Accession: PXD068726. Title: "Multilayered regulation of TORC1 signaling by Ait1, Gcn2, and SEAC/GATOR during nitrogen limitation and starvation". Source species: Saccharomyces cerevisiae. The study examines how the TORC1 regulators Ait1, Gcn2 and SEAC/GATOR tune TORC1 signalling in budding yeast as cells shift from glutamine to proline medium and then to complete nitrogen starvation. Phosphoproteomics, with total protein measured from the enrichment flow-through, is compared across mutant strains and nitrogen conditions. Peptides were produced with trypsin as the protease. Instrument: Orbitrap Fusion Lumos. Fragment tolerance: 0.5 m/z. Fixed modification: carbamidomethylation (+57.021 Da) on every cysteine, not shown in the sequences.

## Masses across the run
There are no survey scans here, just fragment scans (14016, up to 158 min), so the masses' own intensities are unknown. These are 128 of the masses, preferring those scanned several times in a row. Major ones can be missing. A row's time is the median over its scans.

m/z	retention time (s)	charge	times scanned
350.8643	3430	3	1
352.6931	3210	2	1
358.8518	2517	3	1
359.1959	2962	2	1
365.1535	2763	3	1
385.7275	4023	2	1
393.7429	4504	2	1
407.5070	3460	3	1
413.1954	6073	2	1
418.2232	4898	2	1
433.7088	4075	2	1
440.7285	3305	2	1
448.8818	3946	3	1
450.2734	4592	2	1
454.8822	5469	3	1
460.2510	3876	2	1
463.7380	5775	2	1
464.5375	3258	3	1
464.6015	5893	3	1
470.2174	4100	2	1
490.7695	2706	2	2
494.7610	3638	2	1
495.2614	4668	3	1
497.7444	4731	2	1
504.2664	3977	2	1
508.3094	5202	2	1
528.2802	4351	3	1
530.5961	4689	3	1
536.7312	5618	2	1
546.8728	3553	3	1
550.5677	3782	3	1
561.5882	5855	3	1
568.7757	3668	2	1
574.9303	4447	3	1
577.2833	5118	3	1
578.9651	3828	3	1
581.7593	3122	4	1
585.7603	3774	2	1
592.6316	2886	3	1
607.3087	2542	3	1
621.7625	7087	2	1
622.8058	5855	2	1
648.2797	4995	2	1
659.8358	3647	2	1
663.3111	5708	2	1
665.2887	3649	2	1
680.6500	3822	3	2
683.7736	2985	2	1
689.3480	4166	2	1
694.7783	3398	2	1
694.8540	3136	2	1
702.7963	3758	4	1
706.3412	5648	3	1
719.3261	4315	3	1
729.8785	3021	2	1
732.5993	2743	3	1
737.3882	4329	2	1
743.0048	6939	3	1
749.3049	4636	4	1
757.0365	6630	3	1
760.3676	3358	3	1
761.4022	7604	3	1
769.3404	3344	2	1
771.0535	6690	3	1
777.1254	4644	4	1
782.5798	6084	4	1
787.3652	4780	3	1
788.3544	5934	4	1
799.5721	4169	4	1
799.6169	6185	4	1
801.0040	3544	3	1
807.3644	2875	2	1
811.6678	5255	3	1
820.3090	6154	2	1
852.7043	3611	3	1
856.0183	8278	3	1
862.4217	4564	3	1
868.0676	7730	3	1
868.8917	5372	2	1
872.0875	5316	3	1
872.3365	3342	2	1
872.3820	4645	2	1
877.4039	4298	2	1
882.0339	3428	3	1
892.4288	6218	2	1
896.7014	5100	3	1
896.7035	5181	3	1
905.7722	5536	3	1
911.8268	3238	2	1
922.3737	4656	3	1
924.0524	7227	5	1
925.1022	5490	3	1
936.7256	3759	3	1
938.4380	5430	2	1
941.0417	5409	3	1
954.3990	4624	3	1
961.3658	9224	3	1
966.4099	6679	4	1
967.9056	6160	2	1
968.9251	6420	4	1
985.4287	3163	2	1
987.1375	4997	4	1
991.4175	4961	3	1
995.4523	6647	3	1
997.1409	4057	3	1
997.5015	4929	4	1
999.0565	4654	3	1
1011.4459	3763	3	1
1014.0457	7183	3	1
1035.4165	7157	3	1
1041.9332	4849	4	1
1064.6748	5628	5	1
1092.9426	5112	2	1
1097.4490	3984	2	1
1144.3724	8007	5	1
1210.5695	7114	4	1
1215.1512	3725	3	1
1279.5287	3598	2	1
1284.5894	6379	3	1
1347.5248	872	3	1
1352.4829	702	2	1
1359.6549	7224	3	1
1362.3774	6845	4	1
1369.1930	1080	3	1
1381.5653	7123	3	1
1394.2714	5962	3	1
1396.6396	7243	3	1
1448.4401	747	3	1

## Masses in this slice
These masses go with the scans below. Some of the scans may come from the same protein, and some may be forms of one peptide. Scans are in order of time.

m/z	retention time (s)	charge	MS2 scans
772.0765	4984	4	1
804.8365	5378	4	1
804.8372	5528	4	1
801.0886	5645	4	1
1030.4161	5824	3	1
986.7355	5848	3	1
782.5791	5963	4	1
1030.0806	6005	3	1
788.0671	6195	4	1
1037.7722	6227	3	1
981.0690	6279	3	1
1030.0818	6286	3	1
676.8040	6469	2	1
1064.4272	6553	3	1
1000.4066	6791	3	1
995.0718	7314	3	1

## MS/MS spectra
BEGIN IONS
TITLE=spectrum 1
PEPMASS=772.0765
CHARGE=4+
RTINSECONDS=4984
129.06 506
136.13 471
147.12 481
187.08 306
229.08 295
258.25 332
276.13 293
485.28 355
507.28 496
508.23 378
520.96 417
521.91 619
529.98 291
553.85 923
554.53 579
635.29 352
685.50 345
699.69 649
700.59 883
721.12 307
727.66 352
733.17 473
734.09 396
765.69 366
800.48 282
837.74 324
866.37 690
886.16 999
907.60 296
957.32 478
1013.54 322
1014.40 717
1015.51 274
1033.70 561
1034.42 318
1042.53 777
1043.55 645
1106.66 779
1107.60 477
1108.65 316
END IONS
Candidate peptides: {"S(ph)DEEHTFETADAGSSATYPM(ox)QCSALRK": "low, 45%", "SDEEHT(ph)FETADAGSSATYPM(ox)QCSALRK": "very low, 15%", "SDEEHTFET(ph)ADAGSSATYPM(ox)QCSALRK": "very low, 10%", "SDEEHTFETADAGS(ph)SATYPM(ox)QCSALRK": "very low, 10%"}
The peaks do not settle the modification site.
From: Eukaryotic translation initiation factor 5A-1 (HYP2, P23301), if the peptide is right
Annotation for the first candidate:
y1-H2O: 129.06
immonium Y: 136.13
y1: 147.12
b9-H3PO4²⁺: 529.98
b8-H3PO4: 957.32
y9: 1106.66
y9 isotope: 1107.60

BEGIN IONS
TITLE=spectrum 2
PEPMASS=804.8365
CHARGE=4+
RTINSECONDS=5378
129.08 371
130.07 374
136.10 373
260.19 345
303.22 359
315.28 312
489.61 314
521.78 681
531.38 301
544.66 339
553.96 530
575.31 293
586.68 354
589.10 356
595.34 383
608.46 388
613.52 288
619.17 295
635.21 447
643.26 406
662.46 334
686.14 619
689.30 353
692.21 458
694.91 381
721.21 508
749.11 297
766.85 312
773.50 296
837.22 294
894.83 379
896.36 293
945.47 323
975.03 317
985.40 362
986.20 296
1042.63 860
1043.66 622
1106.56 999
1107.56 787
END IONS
Candidate peptides: {"MS(ph)DEEHTFETADAGSSATYPM(ox)QCSALRK": "very low, 35%", "MSDEEHT(ph)FETADAGSSATYPM(ox)QCSALRK": "very low, 30%", "MSDEEHTFET(ph)ADAGSSATYPM(ox)QCSALRK": "very low, 15%"}
The peaks do not settle the modification site.
From: Eukaryotic translation initiation factor 5A-1 (HYP2, P23301)
Annotation for the first candidate:
y1-H2O: 129.08
immonium Y: 136.10
y2: 303.22
b9-H3PO4²⁺: 544.66
y9²⁺: 553.96
b10-H3PO4²⁺: 595.34
y15²⁺: 837.22
y9: 1106.56
y9 isotope: 1107.56

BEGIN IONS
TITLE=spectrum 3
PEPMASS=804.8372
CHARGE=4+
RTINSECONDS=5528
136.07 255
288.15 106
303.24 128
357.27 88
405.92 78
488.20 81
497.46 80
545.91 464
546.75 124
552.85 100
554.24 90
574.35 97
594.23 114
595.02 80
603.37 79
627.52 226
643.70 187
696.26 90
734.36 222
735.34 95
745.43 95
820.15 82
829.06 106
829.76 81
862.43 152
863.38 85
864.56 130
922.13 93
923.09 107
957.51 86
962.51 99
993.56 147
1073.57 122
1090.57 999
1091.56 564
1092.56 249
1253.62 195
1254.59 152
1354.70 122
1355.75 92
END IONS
Candidate peptides: {"M(ox)S(ph)DEEHTFETADAGSSATYPMQCSALRK": "low, 45%", "M(ox)SDEEHT(ph)FETADAGSSATYPMQCSALRK": "very low, 30%", "M(ox)SDEEHTFET(ph)ADAGSSATYPMQCSALRK": "very low, 15%"}
The peaks do not settle the modification site.
From: Eukaryotic translation initiation factor 5A-1 (HYP2, P23301)
Annotation for the first candidate:
immonium Y: 136.07
y2: 303.24
b8-H3PO4²⁺: 488.20
y8²⁺: 497.46
y9²⁺: 545.91
b9-H3PO4²⁺: 552.85
y5: 574.35
b10-H3PO4²⁺: 603.37
y10²⁺: 627.52
b12-H3PO4²⁺: 696.26
y6: 734.36
y6 isotope: 735.34
b12²⁺: 745.43
y15-H2O²⁺: 820.15
y15²⁺: 829.06
y7: 862.43
y7 isotope: 863.38
y16²⁺: 864.56
y17²⁺: 922.13
y18²⁺: 957.51
y8: 993.56
y9-NH3: 1073.57
y9: 1090.57
y9 isotope: 1091.56
y10: 1253.62
y10 isotope: 1254.59
y11: 1354.70
y11 isotope: 1355.75

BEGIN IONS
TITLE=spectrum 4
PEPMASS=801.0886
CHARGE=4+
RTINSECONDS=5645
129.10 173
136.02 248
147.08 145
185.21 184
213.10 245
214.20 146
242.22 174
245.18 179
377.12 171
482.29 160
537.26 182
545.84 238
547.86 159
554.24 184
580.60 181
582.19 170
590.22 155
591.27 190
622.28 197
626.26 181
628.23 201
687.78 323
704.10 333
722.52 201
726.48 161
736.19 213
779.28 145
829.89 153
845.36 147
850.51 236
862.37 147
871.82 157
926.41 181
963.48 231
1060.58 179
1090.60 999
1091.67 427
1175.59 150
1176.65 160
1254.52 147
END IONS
Candidate peptides: {"MSDEEHTFETADAGSSAT(ph)YPMQCSALRK at M+1": "very low, 15%", "MSDEEHTFETADAGSS(ph)ATYPMQCSALRK at M+1": "very low, 15%", "MSDEEHTFETADAGS(ph)SATYPMQCSALRK at M+1": "very low, 10%", "MS(ph)DEEHTFETADAGSSATYPMQCSALRK at M+1": "very low, 5%"}
The peaks do not settle the modification site.
From: Eukaryotic translation initiation factor 5A-1 (HYP2, P23301), if the peptide is right
Annotation for the first candidate:
y1-H2O: 129.10
immonium Y: 136.02
y1: 147.08
y9²⁺: 545.84
y7-NH3: 845.36
y7: 862.37
y9: 1090.60
y9 isotope: 1091.67

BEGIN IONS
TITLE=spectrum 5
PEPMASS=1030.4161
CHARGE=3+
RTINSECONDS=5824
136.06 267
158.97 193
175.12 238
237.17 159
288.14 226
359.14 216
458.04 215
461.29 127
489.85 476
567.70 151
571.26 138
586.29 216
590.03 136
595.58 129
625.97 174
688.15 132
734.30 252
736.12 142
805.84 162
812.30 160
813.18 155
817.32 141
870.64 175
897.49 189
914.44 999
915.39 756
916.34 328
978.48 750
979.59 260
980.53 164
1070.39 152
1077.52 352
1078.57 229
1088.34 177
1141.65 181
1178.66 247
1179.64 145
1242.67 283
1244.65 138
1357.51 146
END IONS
Candidate peptides: {"MS(ph)DEEHTFETADAGSSATYPM(ox)QCSALR at M+1": "low, 50%", "MSDEEHT(ph)FETADAGSSATYPM(ox)QCSALR at M+1": "very low, 20%", "MSDEEHTFET(ph)ADAGSSATYPM(ox)QCSALR at M+1": "very low, 10%"}
The peaks do not settle the modification site.
From: Eukaryotic translation initiation factor 5A-1 (HYP2, P23301), if the peptide is right
Annotation for the first candidate:
immonium Y: 136.06
y1: 175.12
y2: 288.14
y3: 359.14
y8²⁺: 489.85
y9²⁺: 571.26
b10-H3PO4²⁺: 595.58
b12-H3PO4²⁺: 688.15
y6: 734.30
b7-H3PO4: 812.30
y8: 978.48
y8 isotope: 979.59
b9-H3PO4: 1088.34
y9: 1141.65
y10: 1242.67

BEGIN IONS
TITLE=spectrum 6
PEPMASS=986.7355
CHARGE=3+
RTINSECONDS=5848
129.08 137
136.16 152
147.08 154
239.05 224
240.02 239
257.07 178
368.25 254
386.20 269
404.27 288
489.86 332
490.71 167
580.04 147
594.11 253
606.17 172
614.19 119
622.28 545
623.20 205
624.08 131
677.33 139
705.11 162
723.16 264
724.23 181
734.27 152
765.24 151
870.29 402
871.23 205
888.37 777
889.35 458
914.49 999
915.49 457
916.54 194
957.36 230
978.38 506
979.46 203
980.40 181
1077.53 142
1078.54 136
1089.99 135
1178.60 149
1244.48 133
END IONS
Candidate peptides: {"S(ph)DEEHTFETADAGSSATYPM(ox)QCSALR at M+1": "medium, 70%", "SDEEHT(ph)FETADAGSSATYPM(ox)QCSALR at M+1": "very low, 15%"}
The peaks do not settle the modification site.
From: Eukaryotic translation initiation factor 5A-1 (HYP2, P23301)
Annotation for the first candidate:
immonium Y: 136.16
y8²⁺: 489.86
y5: 606.17
b10²⁺: 614.19
y6: 734.27
b8-H3PO4: 957.36
y8: 978.38
y8 isotope: 979.46
y20²⁺: 1089.99
b11-H3PO4: 1244.48

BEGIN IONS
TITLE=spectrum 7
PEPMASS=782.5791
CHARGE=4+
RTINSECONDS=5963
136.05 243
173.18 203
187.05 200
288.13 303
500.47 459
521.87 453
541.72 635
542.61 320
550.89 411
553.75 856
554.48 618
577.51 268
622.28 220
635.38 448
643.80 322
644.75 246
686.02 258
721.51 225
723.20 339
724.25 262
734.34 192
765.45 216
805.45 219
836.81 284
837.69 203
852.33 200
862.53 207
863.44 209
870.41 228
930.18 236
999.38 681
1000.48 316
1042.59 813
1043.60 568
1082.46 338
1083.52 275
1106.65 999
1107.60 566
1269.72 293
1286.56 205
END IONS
Candidate peptides: {"(ac)-S(ph)DEEHTFETADAGSSATYPM(ox)QCSALRK": "fairly high, 85%", "(ac)-SDEEHT(ph)FETADAGSSATYPM(ox)QCSALRK": "very low, 10%"}
The peaks do not settle the modification site.
From: Eukaryotic translation initiation factor 5A-1 (HYP2, P23301)
Annotation for the first candidate:
immonium Y: 136.05
b8-H3PO4²⁺: 500.47
b9-H3PO4²⁺: 550.89
b5-H3PO4: 622.28
b10²⁺ or y10²⁺: 635.38
b11-H3PO4²⁺: 643.80
y11²⁺: 686.02
y12²⁺: 721.51
b6-H3PO4: 723.20
y6: 734.34
y15²⁺: 836.81
y7: 862.53
y16-H2O²⁺: 863.44
b7-H3PO4 or b16-H2O²⁺: 870.41
y17²⁺ or b17²⁺: 930.18
b8-H3PO4: 999.38
b8-H3PO4 isotope: 1000.48
y9: 1106.65
y9 isotope: 1107.60
y10: 1269.72
b11-H3PO4: 1286.56

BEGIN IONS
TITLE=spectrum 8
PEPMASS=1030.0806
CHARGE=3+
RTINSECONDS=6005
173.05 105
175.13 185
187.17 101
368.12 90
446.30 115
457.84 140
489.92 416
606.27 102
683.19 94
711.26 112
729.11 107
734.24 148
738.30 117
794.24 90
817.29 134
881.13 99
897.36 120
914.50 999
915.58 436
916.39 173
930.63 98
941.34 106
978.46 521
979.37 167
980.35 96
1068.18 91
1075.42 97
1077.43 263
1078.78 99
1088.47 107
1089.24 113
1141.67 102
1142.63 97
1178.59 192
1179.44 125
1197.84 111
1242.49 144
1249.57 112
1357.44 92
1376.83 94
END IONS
Candidate peptides: {"MS(ph)DEEHTFETADAGSSATYPM(ox)QCSALR": "very low, 25%", "MSDEEHT(ph)FETADAGSSATYPM(ox)QCSALR": "very low, 20%", "MSDEEHTFETADAGS(ph)SATYPM(ox)QCSALR": "very low, 15%", "MSDEEHTFETADAGSS(ph)ATYPM(ox)QCSALR": "very low, 15%"}
The peaks do not settle the modification site.
From: Eukaryotic translation initiation factor 5A-1 (HYP2, P23301), if the peptide is right
Annotation for the first candidate:
y1: 175.13
y4: 446.30
y8²⁺: 489.92
y5: 606.27
b6-H3PO4: 711.26
y6: 734.24
y8: 978.46
y8 isotope: 979.37
b9-H3PO4: 1088.47

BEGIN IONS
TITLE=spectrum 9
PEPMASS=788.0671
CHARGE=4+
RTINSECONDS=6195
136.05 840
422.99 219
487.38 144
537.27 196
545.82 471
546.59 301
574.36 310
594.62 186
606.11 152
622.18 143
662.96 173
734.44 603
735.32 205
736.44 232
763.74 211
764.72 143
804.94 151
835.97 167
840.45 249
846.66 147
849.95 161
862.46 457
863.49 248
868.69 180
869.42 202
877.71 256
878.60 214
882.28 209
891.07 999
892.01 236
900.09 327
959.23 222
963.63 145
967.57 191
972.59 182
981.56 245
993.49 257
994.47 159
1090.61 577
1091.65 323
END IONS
Candidate peptides: {"S(ph)DEEHTFETADAGSS(ph)ATYPMQCSALRK": "very low, 15%", "S(ph)DEEHTFETADAGSSAT(ph)YPMQCSALRK": "very low, 10%", "S(ph)DEEHTFETADAGS(ph)SATYPMQCSALRK": "very low, 10%", "SDEEHTFET(ph)ADAGSS(ph)ATYPMQCSALRK": "very low, 5%"}
The peaks do not settle the modification site.
From: Eukaryotic translation initiation factor 5A-1 (HYP2, P23301), if the peptide is right
Annotation for the first candidate:
immonium Y: 136.05
y4: 487.38
y9²⁺: 545.82
y5: 574.36
y6: 734.44
y6 isotope: 735.32
parent-H3PO4⁴⁺: 763.74
y14²⁺: 840.45
y7: 862.46
y7 isotope: 863.49
y15²⁺: 868.69
b17-H3PO4²⁺: 900.09
b18-H3PO4²⁺: 981.56
y8: 993.49
y8 isotope: 994.47
y9: 1090.61
y9 isotope: 1091.65

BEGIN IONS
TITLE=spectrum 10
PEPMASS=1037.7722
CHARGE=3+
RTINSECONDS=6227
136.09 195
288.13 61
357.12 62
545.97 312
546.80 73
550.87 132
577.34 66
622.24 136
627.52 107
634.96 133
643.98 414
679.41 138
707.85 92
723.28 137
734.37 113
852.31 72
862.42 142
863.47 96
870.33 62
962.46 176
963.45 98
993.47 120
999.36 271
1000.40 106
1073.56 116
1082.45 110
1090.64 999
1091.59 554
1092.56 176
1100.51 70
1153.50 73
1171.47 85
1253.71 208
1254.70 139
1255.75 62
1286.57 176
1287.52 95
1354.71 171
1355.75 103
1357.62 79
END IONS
Against scan 7, this peptide measures about 15.99 Da lighter. Shared peaks include scan 7's y6 and y7. Shifted by that mass: scan 7's y9 to 1090.64, y10 to 1253.71.
Candidate peptides: {"(ac)-S(ph)DEEHTFETADAGSSATYPMQCSALRK": "medium, 75%", "(ac)-SDEEHT(ph)FETADAGSSATYPMQCSALRK": "very low, 20%"}
The peaks do not settle the modification site.
From: Eukaryotic translation initiation factor 5A-1 (HYP2, P23301)
Annotation for the first candidate:
immonium Y: 136.09
y5²⁺: 288.13
y9²⁺: 545.97
b9-H3PO4²⁺: 550.87
b5-H3PO4: 622.24
y10²⁺: 627.52
b11-H3PO4²⁺: 643.98
b12-H3PO4²⁺: 679.41
b13-H3PO4²⁺: 707.85
b6-H3PO4: 723.28
y6: 734.37
y7: 862.42
y7 isotope: 863.47
b18-H3PO4²⁺: 962.46
y8: 993.47
b8-H3PO4: 999.36
b8-H3PO4 isotope: 1000.40
y9-NH3: 1073.56
y9: 1090.64
y9 isotope: 1091.59
b9-H3PO4: 1100.51
b10-H3PO4: 1171.47
y10: 1253.71
y10 isotope: 1254.70
b11-H3PO4: 1286.57
b11-H3PO4 isotope: 1287.52
y11: 1354.71
y11 isotope: 1355.75
b12-H3PO4: 1357.62

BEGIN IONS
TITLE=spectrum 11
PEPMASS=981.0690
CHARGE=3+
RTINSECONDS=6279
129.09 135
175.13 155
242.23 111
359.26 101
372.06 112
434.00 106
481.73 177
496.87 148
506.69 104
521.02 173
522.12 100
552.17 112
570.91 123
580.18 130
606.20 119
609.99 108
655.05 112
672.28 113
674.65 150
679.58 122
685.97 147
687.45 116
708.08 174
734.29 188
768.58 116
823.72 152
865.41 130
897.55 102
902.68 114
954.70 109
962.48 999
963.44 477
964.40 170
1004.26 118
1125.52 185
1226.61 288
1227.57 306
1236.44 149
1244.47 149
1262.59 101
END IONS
Candidate peptides: {"S(ph)DEEHTFETADAGSSATYPMQCSALR": "very low, 35%", "SDEEHTFETADAGS(ph)SATYPMQCSALR": "very low, 20%", "SDEEHTFETADAGSS(ph)ATYPMQCSALR": "very low, 15%", "SDEEHT(ph)FETADAGSSATYPMQCSALR": "very low, 10%"}
The peaks do not settle the modification site.
From: Eukaryotic translation initiation factor 5A-1 (HYP2, P23301)
Annotation for the first candidate:
y1: 175.13
y3: 359.26
y8²⁺: 481.73
b5-H3PO4: 580.18
y5: 606.20
y6: 734.29
y7: 865.41
y8: 962.48
y8 isotope: 963.44
y9: 1125.52
y10: 1226.61
b10: 1227.57
b11-H3PO4: 1244.47

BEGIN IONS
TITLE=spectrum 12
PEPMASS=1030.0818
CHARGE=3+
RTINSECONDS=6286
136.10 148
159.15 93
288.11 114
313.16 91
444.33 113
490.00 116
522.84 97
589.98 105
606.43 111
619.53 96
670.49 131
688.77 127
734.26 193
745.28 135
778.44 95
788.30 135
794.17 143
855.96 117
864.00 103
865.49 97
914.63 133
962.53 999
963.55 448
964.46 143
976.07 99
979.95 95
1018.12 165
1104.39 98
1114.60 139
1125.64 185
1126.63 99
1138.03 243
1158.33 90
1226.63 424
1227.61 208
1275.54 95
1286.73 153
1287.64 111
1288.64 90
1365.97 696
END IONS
Candidate peptides: {"M(ox)S(ph)DEEHTFETADAGSSATYPMQCSALR": "low, 40%", "M(ox)SDEEHT(ph)FETADAGSSATYPMQCSALR": "very low, 20%", "M(ox)SDEEHTFETADAGS(ph)SATYPMQCSALR": "very low, 10%", "M(ox)SDEEHTFET(ph)ADAGSSATYPMQCSALR": "very low, 10%"}
The peaks do not settle the modification site.
From: Eukaryotic translation initiation factor 5A-1 (HYP2, P23301), if the peptide is right
Annotation for the first candidate:
immonium Y: 136.10
y2: 288.11
y5: 606.43
y6: 734.26
b12²⁺: 745.28
y7: 865.49
y8: 962.53
y8 isotope: 963.55
b9-H3PO4: 1104.39
y9: 1125.64
y9 isotope: 1126.63
y10: 1226.63
y10 isotope: 1227.61
a10: 1275.54
b24²⁺: 1365.97

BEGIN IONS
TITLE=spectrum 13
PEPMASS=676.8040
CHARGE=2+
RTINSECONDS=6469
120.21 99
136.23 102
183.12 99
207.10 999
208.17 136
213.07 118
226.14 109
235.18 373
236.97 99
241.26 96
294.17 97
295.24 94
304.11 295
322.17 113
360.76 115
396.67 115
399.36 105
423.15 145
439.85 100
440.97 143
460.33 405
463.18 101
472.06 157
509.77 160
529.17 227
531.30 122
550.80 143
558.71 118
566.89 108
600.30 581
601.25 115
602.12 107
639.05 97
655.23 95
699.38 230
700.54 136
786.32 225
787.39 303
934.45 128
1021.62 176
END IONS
Candidate peptides: {"SFSFSVAS(ph)PTSR": "high, 98%"}
From: Triacylglycerol lipase 4 (TGL4, P36165)
Annotation:
immonium F: 120.21
a2: 207.10
b2: 235.18
a3: 294.17
b3-H2O: 304.11
b3: 322.17
y7²⁺: 399.36
y4: 460.33
y5-H3PO4: 529.17
y6-H3PO4: 600.30
y6-H3PO4 isotope: 601.25
b6: 655.23
y7-H3PO4: 699.38
y7-H3PO4 isotope: 700.54
y8-H3PO4: 786.32

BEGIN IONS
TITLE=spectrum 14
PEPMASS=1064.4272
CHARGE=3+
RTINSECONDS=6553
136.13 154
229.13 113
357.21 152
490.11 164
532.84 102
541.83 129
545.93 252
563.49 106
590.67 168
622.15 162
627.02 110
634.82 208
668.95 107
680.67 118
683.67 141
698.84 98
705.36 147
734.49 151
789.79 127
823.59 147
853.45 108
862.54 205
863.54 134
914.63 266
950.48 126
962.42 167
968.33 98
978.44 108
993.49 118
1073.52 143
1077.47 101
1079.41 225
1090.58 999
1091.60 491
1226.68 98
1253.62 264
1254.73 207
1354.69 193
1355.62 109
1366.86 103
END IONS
Candidate peptides: {"(ac)-S(ph)DEEHT(ph)FETADAGSSATYPMQCSALRK": "low, 40%", "(ac)-S(ph)DEEHTFET(ph)ADAGSSATYPMQCSALRK": "very low, 35%"}
The peaks do not settle the modification site.
From: Eukaryotic translation initiation factor 5A-1 (HYP2, P23301), if the peptide is right
Annotation for the first candidate:
immonium Y: 136.13
y9²⁺: 545.93
b9-H3PO4²⁺: 590.67
b5-H3PO4: 622.15
b11-H3PO4²⁺: 683.67
y6: 734.49
y7: 862.54
y7 isotope: 863.54
y8: 993.49
y9-NH3: 1073.52
b8-H3PO4: 1079.41
y9: 1090.58
y9 isotope: 1091.60
y10: 1253.62
y10 isotope: 1254.73
y11: 1354.69
y11 isotope: 1355.62

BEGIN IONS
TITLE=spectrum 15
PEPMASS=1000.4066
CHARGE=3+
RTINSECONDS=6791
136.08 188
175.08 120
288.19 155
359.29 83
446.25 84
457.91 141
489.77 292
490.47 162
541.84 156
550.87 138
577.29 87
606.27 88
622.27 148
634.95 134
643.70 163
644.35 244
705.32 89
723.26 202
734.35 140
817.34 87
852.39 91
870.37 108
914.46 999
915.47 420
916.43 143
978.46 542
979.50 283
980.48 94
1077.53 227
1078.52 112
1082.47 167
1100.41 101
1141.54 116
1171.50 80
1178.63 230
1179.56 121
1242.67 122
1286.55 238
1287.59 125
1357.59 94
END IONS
Compared with scan 7, the neutral mass is about 128.09 Da lighter. Shifted by that mass: scan 7's y6 to 606.27 (y5 here), y7 to 734.35 (y6 here), y9 to 978.46 (y8 here), y10 to 1141.54 (y9 here).
Candidate peptides: {"(ac)-S(ph)DEEHTFETADAGSSATYPM(ox)QCSALR": "medium, 75%", "(ac)-SDEEHT(ph)FETADAGSSATYPM(ox)QCSALR": "very low, 20%"}
The peaks do not settle the modification site.
From: Eukaryotic translation initiation factor 5A-1 (HYP2, P23301)
Annotation for the first candidate:
immonium Y: 136.08
y1: 175.08
y2: 288.19
y3: 359.29
y4: 446.25
y8²⁺: 489.77
b9-H3PO4²⁺: 550.87
y5: 606.27
b5-H3PO4 or y10²⁺: 622.27
b11-H3PO4²⁺: 643.70
b6-H3PO4: 723.26
y6: 734.35
b7-H3PO4 or b16-H2O²⁺: 870.37
y8: 978.46
y8 isotope: 979.50
b9-H3PO4: 1100.41
y9: 1141.54
b10-H3PO4: 1171.50
y10: 1242.67
b11-H3PO4: 1286.55
b11-H3PO4 isotope: 1287.59
b12-H3PO4: 1357.59

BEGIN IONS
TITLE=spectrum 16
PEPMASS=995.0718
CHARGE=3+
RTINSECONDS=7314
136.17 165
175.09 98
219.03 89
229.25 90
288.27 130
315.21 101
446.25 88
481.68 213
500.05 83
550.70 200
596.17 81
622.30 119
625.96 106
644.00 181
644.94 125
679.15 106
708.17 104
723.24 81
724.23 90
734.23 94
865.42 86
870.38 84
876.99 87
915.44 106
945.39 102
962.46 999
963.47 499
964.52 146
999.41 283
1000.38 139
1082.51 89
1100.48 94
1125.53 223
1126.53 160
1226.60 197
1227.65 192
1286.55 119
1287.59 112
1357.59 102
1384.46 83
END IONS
Candidate peptides: {"(ac)-S(ph)DEEHTFETADAGSSATYPMQCSALR": "fairly high, 85%", "(ac)-SDEEHT(ph)FETADAGSSATYPMQCSALR": "very low, 15%"}
The peaks do not settle the modification site.
From: Eukaryotic translation initiation factor 5A-1 (HYP2, P23301)
Annotation for the first candidate:
immonium Y: 136.17
y1: 175.09
y2: 288.27
y4: 446.25
y8²⁺: 481.68
b9-H3PO4²⁺: 550.70
b5-H3PO4: 622.30
b11-H3PO4²⁺: 644.00
b12-H3PO4²⁺: 679.15
b13-H3PO4²⁺: 708.17
b6-H3PO4: 723.24
y6: 734.23
y7: 865.42
b7-H3PO4 or b16-H2O²⁺: 870.38
y8-NH3: 945.39
b8-H3PO4: 999.41
b8-H3PO4 isotope: 1000.38
b9-H3PO4: 1100.48
y9 or b20²⁺: 1125.53
y10: 1226.60
y10 isotope: 1227.65
b11-H3PO4: 1286.55
b11-H3PO4 isotope: 1287.59
b12-H3PO4: 1357.59
b11 or y12: 1384.46

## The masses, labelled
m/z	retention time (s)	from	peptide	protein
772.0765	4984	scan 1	S(ph)DEEHTFETADAGSSATYPM(ox)QCSALRK (only a guess)	HYP2, if the peptide is right
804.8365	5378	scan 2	MS(ph)DEEHTFETADAGSSATYPM(ox)QCSALRK (site uncertain)	HYP2
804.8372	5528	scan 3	M(ox)S(ph)DEEHTFETADAGSSATYPMQCSALRK (site uncertain)	HYP2
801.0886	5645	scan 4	MSDEEHTFETADAGSSAT(ph)YPMQCSALRK at M+1 (only a guess)	HYP2, if the peptide is right
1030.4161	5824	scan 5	MS(ph)DEEHTFETADAGSSATYPM(ox)QCSALR at M+1 (only a guess)	HYP2, if the peptide is right
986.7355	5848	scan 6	S(ph)DEEHTFETADAGSSATYPM(ox)QCSALR at M+1 (site uncertain)	HYP2
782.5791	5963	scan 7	(ac)-S(ph)DEEHTFETADAGSSATYPM(ox)QCSALRK (site uncertain)	HYP2
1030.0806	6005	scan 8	MS(ph)DEEHTFETADAGSSATYPM(ox)QCSALR (only a guess)	HYP2, if the peptide is right
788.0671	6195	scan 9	S(ph)DEEHTFETADAGSS(ph)ATYPMQCSALRK (only a guess)	HYP2, if the peptide is right
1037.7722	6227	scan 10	(ac)-S(ph)DEEHTFETADAGSSATYPMQCSALRK (site uncertain)	HYP2
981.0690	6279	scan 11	S(ph)DEEHTFETADAGSSATYPMQCSALR (site uncertain)	HYP2
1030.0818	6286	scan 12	M(ox)S(ph)DEEHTFETADAGSSATYPMQCSALR (only a guess)	HYP2, if the peptide is right
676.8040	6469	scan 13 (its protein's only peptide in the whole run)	SFSFSVAS(ph)PTSR	TGL4 (rests on one peptide)
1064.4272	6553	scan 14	(ac)-S(ph)DEEHT(ph)FETADAGSSATYPMQCSALRK (only a guess)	HYP2, if the peptide is right
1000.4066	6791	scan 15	(ac)-S(ph)DEEHTFETADAGSSATYPM(ox)QCSALR (site uncertain)	HYP2
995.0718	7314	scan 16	(ac)-S(ph)DEEHTFETADAGSSATYPMQCSALR (site uncertain)	HYP2

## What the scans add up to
- Scans 2, 3, 6, 7, 10, 11, 15 and 16: 3 peptides of Eukaryotic translation initiation factor 5A-1 (HYP2, P23301). These scans cover residues 1-28 of its 157 residues. Scans 1, 4, 5, 8, 9, 12 and 14 may belong here too.